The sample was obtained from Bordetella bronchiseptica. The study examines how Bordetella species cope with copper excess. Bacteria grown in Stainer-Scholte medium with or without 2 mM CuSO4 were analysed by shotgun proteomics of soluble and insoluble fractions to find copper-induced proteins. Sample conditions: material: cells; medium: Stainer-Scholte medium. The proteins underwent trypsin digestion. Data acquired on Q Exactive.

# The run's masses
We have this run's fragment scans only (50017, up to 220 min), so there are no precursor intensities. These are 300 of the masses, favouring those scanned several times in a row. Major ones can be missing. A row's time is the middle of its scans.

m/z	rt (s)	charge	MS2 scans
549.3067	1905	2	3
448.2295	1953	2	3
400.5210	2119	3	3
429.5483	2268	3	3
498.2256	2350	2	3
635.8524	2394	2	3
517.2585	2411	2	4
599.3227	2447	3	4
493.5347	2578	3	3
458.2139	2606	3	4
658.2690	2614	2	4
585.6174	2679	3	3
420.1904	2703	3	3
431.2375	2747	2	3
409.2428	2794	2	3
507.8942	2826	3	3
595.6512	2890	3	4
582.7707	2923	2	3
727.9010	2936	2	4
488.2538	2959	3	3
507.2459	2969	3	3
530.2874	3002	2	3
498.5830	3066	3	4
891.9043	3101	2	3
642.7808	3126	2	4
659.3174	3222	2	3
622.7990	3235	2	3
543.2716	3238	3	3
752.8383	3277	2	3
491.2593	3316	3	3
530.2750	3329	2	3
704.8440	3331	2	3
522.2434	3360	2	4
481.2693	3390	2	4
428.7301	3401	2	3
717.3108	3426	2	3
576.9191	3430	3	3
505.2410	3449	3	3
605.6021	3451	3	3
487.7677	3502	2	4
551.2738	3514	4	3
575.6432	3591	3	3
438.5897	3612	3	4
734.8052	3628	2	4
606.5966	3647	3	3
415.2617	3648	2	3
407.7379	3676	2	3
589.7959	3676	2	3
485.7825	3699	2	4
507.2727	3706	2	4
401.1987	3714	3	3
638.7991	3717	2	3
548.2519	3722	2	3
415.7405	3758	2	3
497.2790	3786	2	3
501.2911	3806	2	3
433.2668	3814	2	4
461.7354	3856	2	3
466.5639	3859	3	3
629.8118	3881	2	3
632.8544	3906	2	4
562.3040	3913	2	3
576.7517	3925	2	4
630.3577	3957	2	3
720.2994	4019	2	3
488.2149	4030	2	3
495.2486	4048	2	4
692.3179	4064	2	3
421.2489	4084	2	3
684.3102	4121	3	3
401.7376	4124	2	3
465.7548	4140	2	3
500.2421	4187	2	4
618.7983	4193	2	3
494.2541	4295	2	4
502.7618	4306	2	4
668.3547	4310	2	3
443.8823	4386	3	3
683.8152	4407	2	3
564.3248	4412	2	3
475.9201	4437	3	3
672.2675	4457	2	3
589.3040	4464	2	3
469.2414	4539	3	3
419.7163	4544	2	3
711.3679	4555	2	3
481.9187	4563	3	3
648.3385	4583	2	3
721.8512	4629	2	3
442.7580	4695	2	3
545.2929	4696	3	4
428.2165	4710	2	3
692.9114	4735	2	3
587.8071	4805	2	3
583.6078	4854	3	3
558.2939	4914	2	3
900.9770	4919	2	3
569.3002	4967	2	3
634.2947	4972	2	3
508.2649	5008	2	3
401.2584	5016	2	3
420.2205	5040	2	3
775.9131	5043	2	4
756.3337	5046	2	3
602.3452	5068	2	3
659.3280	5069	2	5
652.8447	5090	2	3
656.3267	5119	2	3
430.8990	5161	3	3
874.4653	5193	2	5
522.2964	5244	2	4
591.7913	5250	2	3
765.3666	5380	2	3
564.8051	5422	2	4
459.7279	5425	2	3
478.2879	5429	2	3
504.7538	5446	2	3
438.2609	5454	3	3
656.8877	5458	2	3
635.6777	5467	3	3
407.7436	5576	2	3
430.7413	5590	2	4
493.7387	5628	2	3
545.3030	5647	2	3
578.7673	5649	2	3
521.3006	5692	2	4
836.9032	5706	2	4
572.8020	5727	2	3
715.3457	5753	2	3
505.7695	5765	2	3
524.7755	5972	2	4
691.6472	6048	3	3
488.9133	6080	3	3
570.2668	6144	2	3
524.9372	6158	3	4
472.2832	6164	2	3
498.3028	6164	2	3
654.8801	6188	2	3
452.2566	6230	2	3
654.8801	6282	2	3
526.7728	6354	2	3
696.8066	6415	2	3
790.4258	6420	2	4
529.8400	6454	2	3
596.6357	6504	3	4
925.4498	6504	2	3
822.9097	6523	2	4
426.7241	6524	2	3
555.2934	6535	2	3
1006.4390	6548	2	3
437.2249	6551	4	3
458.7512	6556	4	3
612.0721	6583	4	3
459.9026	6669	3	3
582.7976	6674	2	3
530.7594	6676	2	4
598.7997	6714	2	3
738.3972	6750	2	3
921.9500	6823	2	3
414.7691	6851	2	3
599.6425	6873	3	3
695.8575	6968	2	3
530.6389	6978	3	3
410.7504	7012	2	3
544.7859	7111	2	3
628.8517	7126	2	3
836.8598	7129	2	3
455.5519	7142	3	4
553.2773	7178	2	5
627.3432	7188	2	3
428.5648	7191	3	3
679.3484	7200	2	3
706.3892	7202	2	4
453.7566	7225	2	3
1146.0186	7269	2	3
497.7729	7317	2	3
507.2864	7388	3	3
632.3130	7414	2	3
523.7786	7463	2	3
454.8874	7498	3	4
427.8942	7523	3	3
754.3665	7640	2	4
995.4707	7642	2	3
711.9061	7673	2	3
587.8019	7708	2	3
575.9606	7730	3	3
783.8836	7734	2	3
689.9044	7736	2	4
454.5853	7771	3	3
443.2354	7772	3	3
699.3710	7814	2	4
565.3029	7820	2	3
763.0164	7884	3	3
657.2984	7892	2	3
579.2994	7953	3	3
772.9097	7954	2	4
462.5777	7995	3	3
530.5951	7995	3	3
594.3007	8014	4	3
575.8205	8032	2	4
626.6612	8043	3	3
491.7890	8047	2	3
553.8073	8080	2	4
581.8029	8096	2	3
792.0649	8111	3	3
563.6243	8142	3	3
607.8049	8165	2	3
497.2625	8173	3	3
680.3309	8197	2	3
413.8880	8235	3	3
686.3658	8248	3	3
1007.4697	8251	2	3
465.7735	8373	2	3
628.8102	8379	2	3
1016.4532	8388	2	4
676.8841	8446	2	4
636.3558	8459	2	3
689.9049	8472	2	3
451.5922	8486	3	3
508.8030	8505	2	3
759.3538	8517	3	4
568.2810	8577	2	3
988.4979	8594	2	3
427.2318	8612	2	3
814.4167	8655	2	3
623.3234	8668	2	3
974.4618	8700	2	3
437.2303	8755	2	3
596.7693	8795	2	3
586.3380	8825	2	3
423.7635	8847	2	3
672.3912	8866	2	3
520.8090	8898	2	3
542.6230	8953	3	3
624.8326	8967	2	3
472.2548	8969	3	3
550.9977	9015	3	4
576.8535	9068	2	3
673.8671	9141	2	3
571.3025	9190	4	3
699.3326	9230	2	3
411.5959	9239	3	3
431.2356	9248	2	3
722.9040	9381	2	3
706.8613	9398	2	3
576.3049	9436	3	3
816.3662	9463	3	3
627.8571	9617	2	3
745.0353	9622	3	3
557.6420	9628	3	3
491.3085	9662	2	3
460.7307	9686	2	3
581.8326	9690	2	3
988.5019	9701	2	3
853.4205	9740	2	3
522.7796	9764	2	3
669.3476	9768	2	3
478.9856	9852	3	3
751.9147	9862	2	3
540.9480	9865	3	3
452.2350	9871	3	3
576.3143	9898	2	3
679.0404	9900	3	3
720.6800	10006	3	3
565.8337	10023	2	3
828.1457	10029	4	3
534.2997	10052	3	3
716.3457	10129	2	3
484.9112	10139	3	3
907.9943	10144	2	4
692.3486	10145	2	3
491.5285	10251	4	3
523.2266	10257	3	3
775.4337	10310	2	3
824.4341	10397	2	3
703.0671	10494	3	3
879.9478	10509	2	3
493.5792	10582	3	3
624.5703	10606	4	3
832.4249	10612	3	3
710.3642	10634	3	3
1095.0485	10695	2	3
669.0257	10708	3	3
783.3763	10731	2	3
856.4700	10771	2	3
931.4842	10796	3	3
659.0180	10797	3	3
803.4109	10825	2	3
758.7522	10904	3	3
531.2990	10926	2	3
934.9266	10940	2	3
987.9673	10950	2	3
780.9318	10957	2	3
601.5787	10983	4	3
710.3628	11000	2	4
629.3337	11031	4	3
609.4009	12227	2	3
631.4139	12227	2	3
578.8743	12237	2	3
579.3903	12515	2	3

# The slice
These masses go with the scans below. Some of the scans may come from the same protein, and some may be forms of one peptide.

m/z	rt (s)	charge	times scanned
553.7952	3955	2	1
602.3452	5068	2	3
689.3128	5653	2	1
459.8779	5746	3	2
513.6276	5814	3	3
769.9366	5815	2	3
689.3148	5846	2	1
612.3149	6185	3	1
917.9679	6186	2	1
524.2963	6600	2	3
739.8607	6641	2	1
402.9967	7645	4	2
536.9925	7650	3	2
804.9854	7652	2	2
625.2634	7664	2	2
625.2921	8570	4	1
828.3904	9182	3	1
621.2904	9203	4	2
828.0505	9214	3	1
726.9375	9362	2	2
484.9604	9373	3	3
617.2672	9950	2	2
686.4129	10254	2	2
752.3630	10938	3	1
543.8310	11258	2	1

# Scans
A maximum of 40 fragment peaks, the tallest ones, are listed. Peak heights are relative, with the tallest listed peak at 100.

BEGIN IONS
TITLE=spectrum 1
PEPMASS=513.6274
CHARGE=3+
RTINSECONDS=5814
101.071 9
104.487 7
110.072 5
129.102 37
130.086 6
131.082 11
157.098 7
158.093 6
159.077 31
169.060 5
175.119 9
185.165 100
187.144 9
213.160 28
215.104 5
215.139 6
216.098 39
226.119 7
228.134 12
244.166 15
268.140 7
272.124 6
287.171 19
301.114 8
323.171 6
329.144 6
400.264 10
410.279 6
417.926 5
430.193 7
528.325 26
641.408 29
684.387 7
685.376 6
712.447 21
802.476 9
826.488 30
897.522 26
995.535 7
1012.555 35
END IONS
Fragment matches:
101.071,immonium Q
129.102,y1-H2O
130.086,y1-NH3
131.082,int(TG-CO)
157.098,int(GV)
159.077,int(TG)
185.165,a2
187.144,int(LT-CO)
213.160,b2
215.104,int(VD)
215.139,int(LT)
216.098,int(TGG)
244.166,y2
272.124,int(GVD)
301.114,int(DAN)
329.144,int(GGVD)
400.264,y3
528.325,y4
641.408,y5
712.447,y6
826.488,y7
897.522,y8
995.535,y9-NH3
1012.555,y9
Leading candidate: VLTGGVDANALQRPK
ID confidence: 0.99

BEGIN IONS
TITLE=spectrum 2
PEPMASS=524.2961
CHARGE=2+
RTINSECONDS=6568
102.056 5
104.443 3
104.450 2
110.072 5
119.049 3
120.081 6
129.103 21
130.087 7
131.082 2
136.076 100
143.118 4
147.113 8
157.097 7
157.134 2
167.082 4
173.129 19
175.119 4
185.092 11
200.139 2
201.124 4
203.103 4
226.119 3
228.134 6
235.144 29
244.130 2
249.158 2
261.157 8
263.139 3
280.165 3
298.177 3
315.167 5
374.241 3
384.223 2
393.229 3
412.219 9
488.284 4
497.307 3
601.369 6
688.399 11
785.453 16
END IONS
Fragment matches:
129.103,y1-H2O
130.087,y1-NH3
136.076,immonium Y
147.113,y1
157.097,int(PS-CO)
167.082,int(PS-H2O)
173.129,int(SI-CO)
185.092,int(PS)
200.139,int(IN-CO)
201.124,int(SI)
228.134,int(IN)
235.144,a2
244.130,y2-NH3
261.157,y2
263.139,b2
280.165,int(PSI-H2O)
298.177,int(PSI)
315.167,int(SIN)
374.241,y3
384.223,y7-H2O++
393.229,y7++
412.219,int(PSIN)
488.284,y4
601.369,y5
688.399,y6
785.453,y7
Leading candidate: VYPSINLNK
ID confidence: 0.99

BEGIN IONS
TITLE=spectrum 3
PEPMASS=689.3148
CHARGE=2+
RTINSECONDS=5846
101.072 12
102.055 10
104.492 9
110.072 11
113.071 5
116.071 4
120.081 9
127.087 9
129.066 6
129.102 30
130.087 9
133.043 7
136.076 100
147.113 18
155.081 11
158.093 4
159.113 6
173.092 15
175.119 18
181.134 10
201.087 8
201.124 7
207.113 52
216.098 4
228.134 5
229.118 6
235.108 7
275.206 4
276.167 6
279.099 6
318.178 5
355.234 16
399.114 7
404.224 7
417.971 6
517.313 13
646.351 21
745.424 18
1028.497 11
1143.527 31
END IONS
Fragment matches:
102.055,immonium E
120.081,immonium F
129.102,y1-H2O
130.087,y1-NH3
147.113,y1
216.098,b2
275.206,y2
Leading candidate: TNAEFFDM(+15.99)MKK
ID confidence: 0.55
Also possible: TNAEFFDMM(+15.99)KK (0.30)

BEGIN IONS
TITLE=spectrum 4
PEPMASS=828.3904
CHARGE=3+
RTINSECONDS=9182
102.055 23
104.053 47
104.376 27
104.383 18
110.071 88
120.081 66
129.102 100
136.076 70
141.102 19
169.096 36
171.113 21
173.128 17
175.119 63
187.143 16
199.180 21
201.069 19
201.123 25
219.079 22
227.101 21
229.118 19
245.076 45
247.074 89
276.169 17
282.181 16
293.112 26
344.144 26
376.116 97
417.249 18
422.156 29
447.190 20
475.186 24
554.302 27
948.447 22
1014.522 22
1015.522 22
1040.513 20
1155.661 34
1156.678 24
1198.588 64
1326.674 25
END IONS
Fragment matches:
102.055,immonium E
104.053,immonium M
110.071,immonium H
120.081,immonium F
136.076,immonium Y
175.119,y1
201.123,int(EV-CO)
219.079,a2
229.118,int(EV)
245.076,int(DE)
247.074,b2
276.169,int(FK)
293.112,int(YE)
344.144,int(DEV)
376.116,b3
417.249,y3
422.156,int(YEE)
447.190,a4
475.186,b4
554.302,y4
1040.513,y9
1198.588,y11
1326.674,y12
Leading candidate: MDEVIYEEFKGTGNSEVHLER picked at isotope +1
ID confidence: 0.90

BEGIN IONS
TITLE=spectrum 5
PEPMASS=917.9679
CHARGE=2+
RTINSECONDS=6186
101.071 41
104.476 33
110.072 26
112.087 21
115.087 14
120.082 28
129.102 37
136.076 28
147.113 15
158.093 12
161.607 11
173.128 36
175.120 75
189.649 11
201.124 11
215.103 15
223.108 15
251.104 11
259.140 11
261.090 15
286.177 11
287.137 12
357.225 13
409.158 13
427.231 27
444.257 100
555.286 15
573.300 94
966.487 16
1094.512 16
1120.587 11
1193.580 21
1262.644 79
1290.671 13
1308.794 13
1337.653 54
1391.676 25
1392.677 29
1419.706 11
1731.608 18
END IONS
Fragment matches:
112.087,immonium R-NH3
120.082,immonium F
158.093,y1-NH3
173.128,a2
175.120,y1
201.124,b2
259.140,y2-NH3
357.225,b3
427.231,y4-NH3
444.257,y4
555.286,y5-H2O
573.300,y5
1094.512,y10
1193.580,y11
1262.644,b12
1391.676,b13
1392.677,b13 isotope
Leading candidate: TVRGEVVASTFDEPATR
ID confidence: 0.90

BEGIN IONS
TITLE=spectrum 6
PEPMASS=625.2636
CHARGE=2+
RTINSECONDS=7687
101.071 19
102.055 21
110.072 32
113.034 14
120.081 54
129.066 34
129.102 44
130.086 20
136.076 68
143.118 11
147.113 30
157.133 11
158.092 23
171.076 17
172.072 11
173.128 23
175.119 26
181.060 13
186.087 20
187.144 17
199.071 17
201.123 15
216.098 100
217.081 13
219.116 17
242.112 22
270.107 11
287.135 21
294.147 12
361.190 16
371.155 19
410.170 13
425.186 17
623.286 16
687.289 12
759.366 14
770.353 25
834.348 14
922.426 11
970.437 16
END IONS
Fragment matches:
102.055,immonium E
120.081,immonium F
129.102,y1-H2O
130.086,y1-NH3
147.113,y1
199.071,b2-NH3
216.098,b2
270.107,b3-NH3
287.135,b3
294.147,y2
361.190,y3-CH4SO
410.170,int(FFD)
425.186,y3
623.286,y5-CH4SO
687.289,y5
770.353,y6-CH4SO
834.348,y6
970.437,y8-CH4SO
Leading candidate: TNAEFFDMM(+15.99)K
ID confidence: 0.95

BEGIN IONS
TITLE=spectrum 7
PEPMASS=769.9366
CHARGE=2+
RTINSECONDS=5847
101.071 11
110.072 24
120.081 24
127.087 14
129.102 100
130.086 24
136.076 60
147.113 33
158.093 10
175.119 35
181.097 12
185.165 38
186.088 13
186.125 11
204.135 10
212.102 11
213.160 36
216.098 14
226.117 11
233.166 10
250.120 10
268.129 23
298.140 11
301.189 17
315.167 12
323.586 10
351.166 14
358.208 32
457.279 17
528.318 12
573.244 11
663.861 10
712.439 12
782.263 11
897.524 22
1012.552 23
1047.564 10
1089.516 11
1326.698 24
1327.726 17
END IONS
The same neutral mass as scan 1, at another charge. The peaks in common include scan 1's b2, y4, y6, y8 and y9.
Fragment matches:
101.071,immonium Q
129.102,y1-H2O
130.086,y1-NH3
147.113,y1
185.165,a2
213.160,b2
216.098,int(TGG)
315.167,int(TGGV)
528.318,y4
663.861,y13++
712.439,y6
897.524,y8
1012.552,y9
1326.698,y13
Leading candidate: VLTGGVDANALQRPK
ID confidence: 0.90

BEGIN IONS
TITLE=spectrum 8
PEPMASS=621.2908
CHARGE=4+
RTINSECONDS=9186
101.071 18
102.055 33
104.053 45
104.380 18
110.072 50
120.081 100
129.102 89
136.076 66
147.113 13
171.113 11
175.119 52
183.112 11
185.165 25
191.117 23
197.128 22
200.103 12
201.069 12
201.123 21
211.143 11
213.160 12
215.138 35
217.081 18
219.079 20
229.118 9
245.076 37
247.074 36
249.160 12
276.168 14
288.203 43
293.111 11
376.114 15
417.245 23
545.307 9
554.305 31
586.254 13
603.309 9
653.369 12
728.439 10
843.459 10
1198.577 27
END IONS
Fragment matches:
102.055,immonium E
104.053,immonium M
110.072,immonium H
120.081,immonium F
136.076,immonium Y
175.119,y1
185.165,int(VI-CO)
201.123,int(EV-CO)
213.160,int(VI)
217.081,int(SE)
219.079,a2
229.118,int(EV)
245.076,int(DE)
247.074,b2
276.168,int(FK)
293.111,int(YE)
376.114,b3
417.245,y3
554.305,y4
653.369,y5
1198.577,y11
Leading candidate: MDEVIYEEFKGTGNSEVHLER
ID confidence: 0.90

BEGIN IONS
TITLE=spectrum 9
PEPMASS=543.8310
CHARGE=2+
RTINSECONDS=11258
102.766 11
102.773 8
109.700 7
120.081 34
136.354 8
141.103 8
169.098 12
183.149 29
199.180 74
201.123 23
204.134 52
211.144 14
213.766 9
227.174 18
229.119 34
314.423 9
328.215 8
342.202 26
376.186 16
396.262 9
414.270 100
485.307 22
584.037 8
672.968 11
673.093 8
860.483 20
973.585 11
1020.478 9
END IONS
Fragment matches:
120.081,immonium F
141.103,int(AP-CO)
169.098,int(AP)
183.149,int(PI-CO)
199.180,a2
201.123,int(LD-CO)
204.134,y2
211.144,int(PI)
227.174,b2
229.119,int(LD)
342.202,b3
376.186,int(DIF)
396.262,y4-H2O
414.270,y4
485.307,y5
860.483,y8
Leading candidate: ILDIFAPIGK
ID confidence: 0.99

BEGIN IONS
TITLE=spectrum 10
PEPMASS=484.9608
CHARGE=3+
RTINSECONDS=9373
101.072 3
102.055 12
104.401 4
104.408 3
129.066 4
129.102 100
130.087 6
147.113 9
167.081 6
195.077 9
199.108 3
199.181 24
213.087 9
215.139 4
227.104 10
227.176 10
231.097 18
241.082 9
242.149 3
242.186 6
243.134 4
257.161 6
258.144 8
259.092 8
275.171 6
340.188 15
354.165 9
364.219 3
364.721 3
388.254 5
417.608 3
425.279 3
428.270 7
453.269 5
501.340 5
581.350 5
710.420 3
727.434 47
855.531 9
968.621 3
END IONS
Fragment matches:
101.072,immonium Q
102.055,a1
129.102,y1-H2O
130.087,y1-NH3
147.113,y1
199.108,int(PE-CO)
199.181,int(LL-CO)
215.139,int(EL-CO)
227.104,int(PE)
227.176,int(LL)
231.097,a2
241.082,b2-H2O
242.149,int(LQ)
242.186,int(IK)
243.134,int(EL)
257.161,y2-H2O
258.144,y2-NH3
259.092,b2
275.171,y2
340.188,int(PEL)
354.165,b3-H2O
364.219,y6++
388.254,y3
428.270,y7++
453.269,int(PELL)
501.340,y4
581.350,b10-NH3++
727.434,y6
855.531,y7
968.621,y8
Leading candidate: EELLIKPELLQK
ID confidence: 0.99

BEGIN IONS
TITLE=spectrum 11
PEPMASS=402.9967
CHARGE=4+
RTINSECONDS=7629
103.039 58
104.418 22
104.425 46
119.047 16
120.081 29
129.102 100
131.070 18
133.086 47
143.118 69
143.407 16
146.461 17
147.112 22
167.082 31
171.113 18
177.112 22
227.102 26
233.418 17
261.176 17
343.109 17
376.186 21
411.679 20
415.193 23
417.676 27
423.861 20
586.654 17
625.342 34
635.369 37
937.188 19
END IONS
Fragment matches:
129.102,y1-H2O
147.112,y1
415.193,b3
Leading candidate: REELLIKPELLQK
ID confidence: 0.60
Also possible: another sequence or form (0.40)

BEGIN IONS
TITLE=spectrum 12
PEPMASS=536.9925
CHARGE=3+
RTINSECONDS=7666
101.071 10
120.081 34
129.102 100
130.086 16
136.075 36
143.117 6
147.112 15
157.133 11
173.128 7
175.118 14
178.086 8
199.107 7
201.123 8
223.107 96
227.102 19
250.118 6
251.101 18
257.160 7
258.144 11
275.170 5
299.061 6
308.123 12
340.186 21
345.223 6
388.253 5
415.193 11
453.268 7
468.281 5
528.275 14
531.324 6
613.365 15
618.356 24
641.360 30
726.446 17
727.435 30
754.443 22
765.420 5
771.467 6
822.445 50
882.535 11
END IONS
Against scan 10, this peptide measures about 156.10 Da heavier. The peaks in common include that scan's y1, y2, y3 and y6. Shifted by that mass: that scan's b2 to 415.193 (b3 here).
Fragment matches:
101.071,immonium Q
129.102,y1-H2O
130.086,y1-NH3
147.112,y1
257.160,y2-H2O
258.144,y2-NH3
275.170,y2
340.186,int(PEL)
388.253,y3
415.193,b3
453.268,int(PELL)
468.281,int(IKPE)
528.275,b4
613.365,a5
641.360,b5
726.446,a6
727.435,y6
754.443,b6
882.535,b7
Leading candidate: REELLIKPELLQK
ID confidence: 0.99
Likely co-fragmented peptide: SYGFSSVGLR [z=2] - y1 175.118, b2 251.101, b3 308.123, y3 345.223, y5 531.324, y6 618.356, y7 765.420, y8 822.445

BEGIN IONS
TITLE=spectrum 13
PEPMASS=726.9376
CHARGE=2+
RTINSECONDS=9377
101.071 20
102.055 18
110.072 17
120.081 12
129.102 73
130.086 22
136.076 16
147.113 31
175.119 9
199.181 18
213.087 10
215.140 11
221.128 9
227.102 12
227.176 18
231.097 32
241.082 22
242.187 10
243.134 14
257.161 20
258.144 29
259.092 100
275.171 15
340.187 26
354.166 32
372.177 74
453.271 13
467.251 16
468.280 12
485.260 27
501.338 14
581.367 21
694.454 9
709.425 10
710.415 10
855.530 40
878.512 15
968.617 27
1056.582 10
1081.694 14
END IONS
The same neutral mass as scan 10, in a different charge state and at about the same time. Recurring here: that scan's b2, y1, y2, y4, y7 and y8.
Fragment matches:
101.071,immonium Q
102.055,a1
129.102,y1-H2O
130.086,y1-NH3
147.113,y1
199.181,int(LL-CO)
215.140,int(EL-CO)
227.102,int(PE)
227.176,int(LL)
231.097,a2
241.082,b2-H2O
242.187,int(IK)
243.134,int(EL)
257.161,y2-H2O
258.144,y2-NH3
259.092,b2
275.171,y2
340.187,int(PEL)
354.166,b3-H2O
372.177,b3
453.271,int(PELL)
467.251,b4-H2O
468.280,int(IKPE)
485.260,b4
501.338,y4
710.415,y6-NH3
855.530,y7
968.617,y8
1081.694,y9
Leading candidate: EELLIKPELLQK
ID confidence: 0.99

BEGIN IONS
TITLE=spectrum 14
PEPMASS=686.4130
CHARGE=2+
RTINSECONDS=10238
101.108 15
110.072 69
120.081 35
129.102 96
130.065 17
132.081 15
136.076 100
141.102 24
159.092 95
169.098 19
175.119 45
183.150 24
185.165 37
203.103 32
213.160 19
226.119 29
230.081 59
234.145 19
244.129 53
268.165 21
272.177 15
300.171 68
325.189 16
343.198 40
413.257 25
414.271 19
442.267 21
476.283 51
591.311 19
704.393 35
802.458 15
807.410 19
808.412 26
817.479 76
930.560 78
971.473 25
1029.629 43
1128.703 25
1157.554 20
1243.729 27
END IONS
Fragment matches:
101.108,a1
175.119,y1
226.119,b2-H2O
244.129,b2
325.189,b3-H2O
343.198,b3
414.271,a4
442.267,b4
476.283,y4
591.311,y5
704.393,y6
817.479,y7
930.560,y8
1029.629,y9
1128.703,y10
1243.729,y11
Leading candidate: KDVVILLDSITR
ID confidence: 0.99

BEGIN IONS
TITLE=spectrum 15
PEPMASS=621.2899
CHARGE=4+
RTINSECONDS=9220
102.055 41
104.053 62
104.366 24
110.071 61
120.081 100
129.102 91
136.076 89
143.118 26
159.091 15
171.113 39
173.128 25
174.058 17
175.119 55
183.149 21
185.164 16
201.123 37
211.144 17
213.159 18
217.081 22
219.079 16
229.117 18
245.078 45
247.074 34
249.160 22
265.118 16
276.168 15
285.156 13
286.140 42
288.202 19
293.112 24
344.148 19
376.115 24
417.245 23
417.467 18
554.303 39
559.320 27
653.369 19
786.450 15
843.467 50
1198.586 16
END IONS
The same precursor as scan 8. The peaks in common include that scan's b2, b3, y1, y3, y4, y5 and y11.
Fragment matches:
102.055,immonium E
104.053,immonium M
110.071,immonium H
120.081,immonium F
136.076,immonium Y
175.119,y1
185.164,int(VI-CO)
201.123,int(EV-CO)
213.159,int(VI)
217.081,int(SE)
219.079,a2
229.117,int(EV)
245.078,int(DE)
247.074,b2
265.118,int(YE-CO)
276.168,int(FK)
293.112,int(YE)
376.115,b3
417.245,y3
554.303,y4
653.369,y5
1198.586,y11
Leading candidate: MDEVIYEEFKGTGNSEVHLER
ID confidence: 0.90

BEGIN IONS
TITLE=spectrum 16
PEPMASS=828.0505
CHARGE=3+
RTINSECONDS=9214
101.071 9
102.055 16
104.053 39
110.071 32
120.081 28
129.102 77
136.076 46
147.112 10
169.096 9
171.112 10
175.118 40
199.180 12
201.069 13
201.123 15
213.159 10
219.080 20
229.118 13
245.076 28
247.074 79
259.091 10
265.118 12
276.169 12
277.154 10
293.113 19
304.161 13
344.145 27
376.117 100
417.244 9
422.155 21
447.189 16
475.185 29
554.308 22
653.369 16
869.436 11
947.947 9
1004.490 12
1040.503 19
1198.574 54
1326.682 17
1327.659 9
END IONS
The same neutral mass as scan 15, in a different charge state and at about the same time. Recurring here: scan 15's b2, b3, y1, y3, y4, y5 and y11.
Fragment matches:
102.055,immonium E
104.053,immonium M
110.071,immonium H
120.081,immonium F
136.076,immonium Y
175.118,y1
201.123,int(EV-CO)
213.159,int(VI)
219.080,a2
229.118,int(EV)
245.076,int(DE)
247.074,b2
259.091,int(EE)
265.118,int(YE-CO)
276.169,int(FK)
277.154,int(IY)
293.113,int(YE)
304.161,y2
344.145,int(DEV)
376.117,b3
417.244,y3
422.155,int(YEE)
447.189,a4
475.185,b4
554.308,y4
653.369,y5
869.436,y7
947.947,y16++
1004.490,y17++
1040.503,y9
1198.574,y11
1326.682,y12
Leading candidate: MDEVIYEEFKGTGNSEVHLER
ID confidence: 0.90

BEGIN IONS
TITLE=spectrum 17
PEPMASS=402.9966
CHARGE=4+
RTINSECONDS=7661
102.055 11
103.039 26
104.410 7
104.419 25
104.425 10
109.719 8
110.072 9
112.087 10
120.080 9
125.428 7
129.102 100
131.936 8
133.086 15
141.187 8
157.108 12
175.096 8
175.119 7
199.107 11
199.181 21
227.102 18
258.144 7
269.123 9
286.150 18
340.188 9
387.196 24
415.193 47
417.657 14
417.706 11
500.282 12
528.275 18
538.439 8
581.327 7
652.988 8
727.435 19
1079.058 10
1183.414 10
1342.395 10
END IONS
Same neutral mass as scan 12, in a different charge state and at about the same time. Recurring here: scan 12's b3, b4 and y6.
Fragment matches:
102.055,immonium E
112.087,immonium R-NH3
129.102,y1-H2O
258.144,y2-NH3
269.123,b2-NH3
286.150,b2
340.188,int(PEL)
387.196,a3
415.193,b3
500.282,a4
528.275,b4
581.327,int(PELLQ)
727.435,y6
Leading candidate: REELLIKPELLQK
ID confidence: 0.90

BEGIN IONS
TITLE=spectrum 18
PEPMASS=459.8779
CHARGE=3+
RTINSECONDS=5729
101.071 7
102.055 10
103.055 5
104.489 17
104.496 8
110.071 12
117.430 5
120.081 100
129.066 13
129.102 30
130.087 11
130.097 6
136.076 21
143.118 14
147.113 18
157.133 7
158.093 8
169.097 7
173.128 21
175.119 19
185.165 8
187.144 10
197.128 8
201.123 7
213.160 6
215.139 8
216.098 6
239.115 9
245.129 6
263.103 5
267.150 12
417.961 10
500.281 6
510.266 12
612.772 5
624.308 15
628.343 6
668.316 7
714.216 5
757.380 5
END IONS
Fragment matches:
102.055,immonium E
120.081,immonium F
129.102,y1-H2O
130.087,y1-NH3
147.113,y1
216.098,b2
668.316,y5
Leading candidate: TNAEFFDM(+15.99)MKK
ID confidence: 0.50
Also possible: TNAEFFDMM(+15.99)KK (0.35)
Likely co-fragmented peptide: TRLEQEIATYR [z=3] - y1 175.119, b4 500.281, y4 510.266, b5 628.343, b6 757.380

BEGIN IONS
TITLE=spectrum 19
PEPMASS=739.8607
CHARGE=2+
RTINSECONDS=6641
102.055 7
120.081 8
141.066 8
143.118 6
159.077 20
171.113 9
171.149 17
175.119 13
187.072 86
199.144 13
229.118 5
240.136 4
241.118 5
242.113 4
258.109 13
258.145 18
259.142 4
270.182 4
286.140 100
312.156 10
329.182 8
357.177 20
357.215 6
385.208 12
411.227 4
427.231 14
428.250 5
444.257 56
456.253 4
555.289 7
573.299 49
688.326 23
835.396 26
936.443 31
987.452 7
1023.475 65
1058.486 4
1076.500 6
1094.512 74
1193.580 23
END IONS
Compared with scan 5, the neutral mass is about 356.21 Da lighter. Shared peaks include that scan's y1, y4, y5, y10 and y11.
Fragment matches:
102.055,immonium E
120.081,immonium F
143.118,int(VA-CO)
159.077,a2
171.113,int(VA)
171.149,int(VV-CO)
175.119,y1
187.072,b2
199.144,int(VV)
229.118,int(EV)
258.145,a3
259.142,y2-NH3
270.182,int(VVA)
286.140,b3
357.215,a4
385.208,b4
427.231,y4-NH3
444.257,y4
555.289,y5-H2O
573.299,y5
688.326,y6
835.396,y7
936.443,y8
1023.475,y9
1076.500,y10-H2O
1094.512,y10
1193.580,y11
Leading candidate: GEVVASTFDEPATR
ID confidence: 0.99

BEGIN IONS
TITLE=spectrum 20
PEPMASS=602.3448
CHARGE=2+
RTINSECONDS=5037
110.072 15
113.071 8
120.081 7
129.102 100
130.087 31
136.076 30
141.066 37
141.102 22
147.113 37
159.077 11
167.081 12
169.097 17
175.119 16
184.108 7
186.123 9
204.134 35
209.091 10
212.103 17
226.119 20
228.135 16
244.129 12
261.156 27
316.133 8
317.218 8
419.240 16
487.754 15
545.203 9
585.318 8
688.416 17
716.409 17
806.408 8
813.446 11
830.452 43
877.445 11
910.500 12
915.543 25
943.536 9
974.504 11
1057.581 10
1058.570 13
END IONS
Against scan 2, the neutral mass is about 156.10 Da heavier. Shared peaks include scan 2's y1 and y2. Moved by the same mass: scan 2's b2 to 419.240 (b3 here).
Fragment matches:
129.102,y1-H2O
130.087,y1-NH3
136.076,immonium Y
147.113,y1
244.129,y2-NH3
261.156,y2
419.240,b3
585.318,b5-H2O
688.416,a6
716.409,b6
830.452,b7
915.543,a8
943.536,b8
1057.581,b9
Leading candidate: RVYPSINLNK
ID confidence: 0.99
Likely co-fragmented peptide: GTAPAM(+15.99)NDLLGK [z=2] - b2 159.077, y2 204.134, y3 317.218, y7 806.408, y8 877.445, y9 974.504

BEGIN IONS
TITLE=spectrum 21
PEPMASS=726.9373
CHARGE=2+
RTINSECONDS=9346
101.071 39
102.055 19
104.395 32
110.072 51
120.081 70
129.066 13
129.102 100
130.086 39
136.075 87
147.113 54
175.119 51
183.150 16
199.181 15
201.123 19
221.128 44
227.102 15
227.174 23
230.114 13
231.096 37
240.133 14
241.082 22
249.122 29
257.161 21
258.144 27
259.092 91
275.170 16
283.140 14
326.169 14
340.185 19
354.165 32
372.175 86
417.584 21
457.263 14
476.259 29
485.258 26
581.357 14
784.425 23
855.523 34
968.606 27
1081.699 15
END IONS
Same neutral mass as scan 10, in a different charge state and at about the same time. Recurring here: that scan's b2, y1, y2, y7 and y8.
Fragment matches:
101.071,immonium Q
102.055,a1
129.102,y1-H2O
130.086,y1-NH3
147.113,y1
231.096,a2
241.082,b2-H2O
257.161,y2-H2O
258.144,y2-NH3
259.092,b2
275.170,y2
340.185,int(PEL)
354.165,b3-H2O
372.175,b3
457.263,a4
485.258,b4
855.523,y7
968.606,y8
1081.699,y9
Leading candidate: EELLIKPELLQK
ID confidence: 0.99

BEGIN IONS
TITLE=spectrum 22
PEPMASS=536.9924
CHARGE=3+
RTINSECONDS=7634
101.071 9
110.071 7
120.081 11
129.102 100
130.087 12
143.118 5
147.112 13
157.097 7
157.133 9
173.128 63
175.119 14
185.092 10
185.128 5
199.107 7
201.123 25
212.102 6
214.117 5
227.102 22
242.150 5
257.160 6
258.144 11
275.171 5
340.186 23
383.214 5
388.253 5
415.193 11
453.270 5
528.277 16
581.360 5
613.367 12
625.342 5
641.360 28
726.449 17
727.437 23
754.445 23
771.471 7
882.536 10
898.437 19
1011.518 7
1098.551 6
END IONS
Same precursor as scan 12. Recurring here: that scan's b4, b5, b6, b7, y1, y2, y3 and y6.
Fragment matches:
101.071,immonium Q
129.102,y1-H2O
130.087,y1-NH3
147.112,y1
257.160,y2-H2O
258.144,y2-NH3
275.171,y2
340.186,int(PEL)
388.253,y3
415.193,b3
453.270,int(PELL)
528.277,b4
613.367,a5
641.360,b5
726.449,a6
727.437,y6
754.445,b6
882.536,b7
Leading candidate: REELLIKPELLQK
ID confidence: 0.99
Likely co-fragmented peptide: SLVNPSIGTDELAHR [z=3] - y1 175.119, b2 201.123, y3 383.214, y5 625.342, y8 898.437, y9 1011.518, y10 1098.551

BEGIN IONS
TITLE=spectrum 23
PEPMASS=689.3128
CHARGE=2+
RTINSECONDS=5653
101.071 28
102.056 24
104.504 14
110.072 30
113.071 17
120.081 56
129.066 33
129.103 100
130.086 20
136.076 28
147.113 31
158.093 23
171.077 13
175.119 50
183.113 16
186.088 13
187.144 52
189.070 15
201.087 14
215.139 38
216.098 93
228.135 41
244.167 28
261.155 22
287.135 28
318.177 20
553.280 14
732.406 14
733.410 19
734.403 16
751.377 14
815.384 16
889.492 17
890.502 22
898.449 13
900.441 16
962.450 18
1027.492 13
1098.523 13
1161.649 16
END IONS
Against scan 6, the neutral mass is about 128.10 Da heavier. Shared peaks include scan 6's b2, b3 and y1. Shifted by that mass: scan 6's y3 to 553.280 (y4 here), y5 to 815.384 (y6 here), y6 to 962.450 (y7 here).
Fragment matches:
102.056,immonium E
120.081,immonium F
129.103,y1-H2O
130.086,y1-NH3
147.113,y1
216.098,b2
287.135,b3
553.280,y4
751.377,y6-CH4SO
815.384,y6
898.449,y7-CH4SO
962.450,y7
1027.492,y8-CH4SO
1098.523,y9-CH4SO
Leading candidate: TNAEFFDM(+15.99)MKK
ID confidence: 0.65
Also possible: TNAEFFDMM(+15.99)KK (0.30)

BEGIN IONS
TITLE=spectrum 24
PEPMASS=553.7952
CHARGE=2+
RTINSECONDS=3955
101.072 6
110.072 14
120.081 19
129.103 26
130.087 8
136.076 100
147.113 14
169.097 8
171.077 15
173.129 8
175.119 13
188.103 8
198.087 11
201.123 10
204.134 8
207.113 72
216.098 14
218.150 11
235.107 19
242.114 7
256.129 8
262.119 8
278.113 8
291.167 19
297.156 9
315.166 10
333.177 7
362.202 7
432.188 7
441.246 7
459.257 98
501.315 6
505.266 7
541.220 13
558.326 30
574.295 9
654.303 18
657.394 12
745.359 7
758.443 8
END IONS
Fragment matches:
129.103,y1-H2O
130.087,y1-NH3
136.076,immonium Y
147.113,y1
169.097,int(PA)
173.129,int(TV-CO)
188.103,int(NT-CO)
198.087,int(NT-H2O)
201.123,int(TV)
204.134,y2
207.113,a2
216.098,int(NT)
235.107,b2
256.129,int(PAS)
278.113,int(YN)
291.167,y3
297.156,int(NTV-H2O)
315.166,int(NTV)
362.202,y4
432.188,b4-H2O
441.246,y5-H2O
459.257,y5
558.326,y6
657.394,y7
758.443,y8
Leading candidate: AYNTVVPASGK
ID confidence: 0.99

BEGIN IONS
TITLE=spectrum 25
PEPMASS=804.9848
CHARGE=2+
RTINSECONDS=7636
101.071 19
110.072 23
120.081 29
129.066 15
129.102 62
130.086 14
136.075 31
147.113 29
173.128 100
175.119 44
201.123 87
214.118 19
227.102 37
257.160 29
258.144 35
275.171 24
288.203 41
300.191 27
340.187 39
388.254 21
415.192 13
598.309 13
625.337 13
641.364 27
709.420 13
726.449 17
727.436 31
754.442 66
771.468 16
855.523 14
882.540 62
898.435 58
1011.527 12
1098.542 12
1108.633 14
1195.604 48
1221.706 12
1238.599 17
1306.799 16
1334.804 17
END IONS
Same neutral mass as scan 22, at another charge and at about the same time. The peaks in common include that scan's b3, b5, b6, b7, y1, y2, y3 and y6.
Fragment matches:
101.071,immonium Q
129.102,y1-H2O
130.086,y1-NH3
147.113,y1
257.160,y2-H2O
258.144,y2-NH3
275.171,y2
340.187,int(PEL)
388.254,y3
415.192,b3
641.364,b5
709.420,y6-H2O
726.449,a6
727.436,y6
754.442,b6
855.523,y7
882.540,b7
1108.633,b9
1221.706,b10
1306.799,y11-NH3
1334.804,b11
Leading candidate: REELLIKPELLQK
ID confidence: 0.99
Likely co-fragmented peptide: SLVNPSIGTDELAHR [z=2] - y1 175.119, b2 201.123, b3 300.191, y5 625.337, y8 898.435, y11 1195.604

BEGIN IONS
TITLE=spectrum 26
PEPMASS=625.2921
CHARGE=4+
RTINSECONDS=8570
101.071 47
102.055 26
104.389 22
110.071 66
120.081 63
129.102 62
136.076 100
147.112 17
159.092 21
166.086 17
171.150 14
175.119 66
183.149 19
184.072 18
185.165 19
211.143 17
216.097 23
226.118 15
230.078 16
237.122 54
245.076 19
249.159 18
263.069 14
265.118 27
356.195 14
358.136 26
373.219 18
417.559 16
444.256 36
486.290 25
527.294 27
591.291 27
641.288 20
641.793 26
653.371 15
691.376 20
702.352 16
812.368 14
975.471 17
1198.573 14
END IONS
Relative to scan 8, the neutral mass is about 16.01 Da heavier. The peaks in common include scan 8's y1, y5 and y11.
Fragment matches:
102.055,immonium E
110.071,immonium H
120.081,immonium F
136.076,immonium Y
175.119,y1
216.097,int(GTG)
263.069,b2
591.291,y11-NH3++
641.793,b10-H2O++
653.371,y5
1198.573,y11
Leading candidate: M(+15.99)DEVIYEEFKGTGNSEVHLER
ID confidence: 0.60
Also possible: another sequence or form (0.40)

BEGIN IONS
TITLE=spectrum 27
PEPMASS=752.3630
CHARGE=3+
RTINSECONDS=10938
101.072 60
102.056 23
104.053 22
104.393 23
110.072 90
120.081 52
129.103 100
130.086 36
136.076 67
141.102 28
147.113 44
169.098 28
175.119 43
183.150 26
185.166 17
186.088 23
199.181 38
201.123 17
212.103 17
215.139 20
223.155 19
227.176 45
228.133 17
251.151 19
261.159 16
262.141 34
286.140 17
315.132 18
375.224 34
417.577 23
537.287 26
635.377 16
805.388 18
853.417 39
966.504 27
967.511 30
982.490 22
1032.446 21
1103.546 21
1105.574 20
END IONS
Fragment matches:
101.072,immonium Q
102.056,immonium E
104.053,immonium M
110.072,immonium H
120.081,immonium F
129.103,y1-H2O
130.086,y1-NH3
147.113,y1
262.141,y2
375.224,y3
635.377,y5
982.490,y8
1032.446,b8
Leading candidate: KFIHDM(+15.99)DEIQSMEFILDK
ID confidence: 0.90

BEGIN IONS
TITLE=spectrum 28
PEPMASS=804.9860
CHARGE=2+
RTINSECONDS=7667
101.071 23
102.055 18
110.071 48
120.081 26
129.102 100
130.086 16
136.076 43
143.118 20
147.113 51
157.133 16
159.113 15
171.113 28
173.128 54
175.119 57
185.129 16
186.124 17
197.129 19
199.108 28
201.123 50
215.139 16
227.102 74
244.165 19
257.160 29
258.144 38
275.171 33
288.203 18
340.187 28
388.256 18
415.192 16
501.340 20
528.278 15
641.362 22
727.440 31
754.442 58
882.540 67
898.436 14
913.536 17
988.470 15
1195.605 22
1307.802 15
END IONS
Same neutral mass as scan 17, in a different charge state and at about the same time. Shared peaks include scan 17's b3, b4 and y6.
Fragment matches:
101.071,immonium Q
102.055,immonium E
129.102,y1-H2O
130.086,y1-NH3
147.113,y1
257.160,y2-H2O
258.144,y2-NH3
275.171,y2
340.187,int(PEL)
388.256,y3
415.192,b3
501.340,y4
528.278,b4
641.362,b5
727.440,y6
754.442,b6
882.540,b7
Leading candidate: REELLIKPELLQK
ID confidence: 0.99

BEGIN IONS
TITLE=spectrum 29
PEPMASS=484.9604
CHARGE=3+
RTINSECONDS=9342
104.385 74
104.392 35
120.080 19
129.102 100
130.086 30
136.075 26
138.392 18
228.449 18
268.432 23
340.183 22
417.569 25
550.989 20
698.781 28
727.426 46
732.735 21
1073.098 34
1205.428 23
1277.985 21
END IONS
Fragment matches:
129.102,y1-H2O
130.086,y1-NH3
727.426,y6
Leading candidate: EELLIKPELLQK
ID confidence: 0.60
Also possible: another sequence or form (0.40)

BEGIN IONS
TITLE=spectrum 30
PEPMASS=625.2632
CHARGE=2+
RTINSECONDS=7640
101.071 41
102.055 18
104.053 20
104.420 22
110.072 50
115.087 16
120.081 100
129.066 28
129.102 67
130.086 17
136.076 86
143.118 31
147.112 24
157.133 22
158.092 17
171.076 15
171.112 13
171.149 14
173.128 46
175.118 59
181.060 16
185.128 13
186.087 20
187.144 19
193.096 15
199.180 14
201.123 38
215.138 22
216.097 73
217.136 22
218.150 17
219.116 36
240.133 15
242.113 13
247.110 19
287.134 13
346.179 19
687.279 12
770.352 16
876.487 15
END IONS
Fragment matches:
102.055,immonium E
104.053,immonium M
120.081,immonium F
129.102,y1-H2O
130.086,y1-NH3
147.112,y1
216.097,b2
287.134,b3
687.279,y5
770.352,y6-CH4SO
Leading candidate: TNAEFFDM(+15.99)MK
ID confidence: 0.50
Also possible: TNAEFFDMM(+15.99)K (0.40)

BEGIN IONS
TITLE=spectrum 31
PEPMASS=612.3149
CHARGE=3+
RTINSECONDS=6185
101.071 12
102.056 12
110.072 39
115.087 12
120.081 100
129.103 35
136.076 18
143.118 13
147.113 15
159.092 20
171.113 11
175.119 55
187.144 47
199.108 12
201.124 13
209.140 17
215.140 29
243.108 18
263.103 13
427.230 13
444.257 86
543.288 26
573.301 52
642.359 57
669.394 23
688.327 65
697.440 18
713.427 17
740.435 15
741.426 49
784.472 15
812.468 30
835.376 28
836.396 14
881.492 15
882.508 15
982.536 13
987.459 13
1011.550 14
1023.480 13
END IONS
The same neutral mass as scan 5, in a different charge state and at about the same time. The peaks in common include scan 5's b2, y1, y4 and y5.
Fragment matches:
102.056,immonium E
120.081,immonium F
143.118,int(VA-CO)
171.113,int(VA)
175.119,y1
201.124,b2
263.103,int(FD)
427.230,y4-NH3
444.257,y4
543.288,b5
573.301,y5
642.359,b6
688.327,y6
713.427,a7
741.426,b7
784.472,a8
812.468,b8
881.492,b9-H2O
982.536,b10-H2O
1023.480,y9
Leading candidate: TVRGEVVASTFDEPATR
ID confidence: 0.99

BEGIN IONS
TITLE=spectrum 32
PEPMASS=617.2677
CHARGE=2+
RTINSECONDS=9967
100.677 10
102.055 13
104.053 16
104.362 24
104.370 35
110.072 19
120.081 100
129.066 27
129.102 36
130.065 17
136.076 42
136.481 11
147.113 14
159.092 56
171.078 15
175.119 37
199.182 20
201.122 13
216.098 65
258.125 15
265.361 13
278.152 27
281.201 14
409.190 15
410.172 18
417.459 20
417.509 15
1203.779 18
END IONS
Relative to scan 6, this peptide measures about 15.99 Da lighter. Recurring here: scan 6's b2 and y1. Shifted by that mass: scan 6's y2 to 278.152, y3 to 409.190.
Fragment matches:
102.055,immonium E
104.053,immonium M
120.081,immonium F
129.102,y1-H2O
147.113,y1
216.098,b2
278.152,y2
409.190,y3
410.172,int(FFD)
Leading candidate: TNAEFFDMMK
ID confidence: 0.90

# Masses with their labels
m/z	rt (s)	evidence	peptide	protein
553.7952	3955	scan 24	AYNTVVPASGK	rho
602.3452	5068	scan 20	RVYPSINLNK	rho
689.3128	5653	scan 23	TNAEFFDM(+15.99)MKK (site uncertain)	rho
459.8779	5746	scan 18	TNAEFFDM(+15.99)MKK (site uncertain)	rho
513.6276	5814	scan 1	VLTGGVDANALQRPK	rho
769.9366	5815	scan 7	VLTGGVDANALQRPK	rho
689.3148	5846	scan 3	TNAEFFDM(+15.99)MKK (site uncertain)	rho
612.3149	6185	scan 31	TVRGEVVASTFDEPATR	rho
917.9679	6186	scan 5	TVRGEVVASTFDEPATR	rho
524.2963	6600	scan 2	VYPSINLNK	rho
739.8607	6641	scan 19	GEVVASTFDEPATR	rho
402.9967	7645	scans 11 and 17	REELLIKPELLQK	rho
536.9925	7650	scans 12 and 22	REELLIKPELLQK	rho
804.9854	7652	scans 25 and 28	REELLIKPELLQK	rho
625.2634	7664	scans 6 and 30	TNAEFFDMM(+15.99)K	rho
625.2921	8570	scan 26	M(+15.99)DEVIYEEFKGTGNSEVHLER (uncertain)	rho, if the peptide is right
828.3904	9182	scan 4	MDEVIYEEFKGTGNSEVHLER picked at isotope +1	rho
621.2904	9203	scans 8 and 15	MDEVIYEEFKGTGNSEVHLER	rho
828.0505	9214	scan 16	MDEVIYEEFKGTGNSEVHLER	rho
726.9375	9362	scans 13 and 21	EELLIKPELLQK	rho
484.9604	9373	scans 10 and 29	EELLIKPELLQK	rho
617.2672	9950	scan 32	TNAEFFDMMK	rho
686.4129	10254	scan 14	KDVVILLDSITR	rho
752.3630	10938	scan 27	KFIHDM(+15.99)DEIQSMEFILDK	rho
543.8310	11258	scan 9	ILDIFAPIGK	rho

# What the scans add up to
- Scans 1, 2, 3, 4, 5, 6, 7, 8, 9, 10, 12, 13, 14, 15, 16, 17, 18, 19, 20, 21, 22, 23, 24, 25, 27, 28, 30, 31 and 32: 14 peptides of Transcription termination factor Rho (rho, A0ABR4RBF0). These scans cover residues 161-170, 222-238, 258-269, 273-298, 327-347, 353-362, 367-379, 385-402 and 408-418 of its 418 residues. Scans 11, 26 and 29 may belong here too.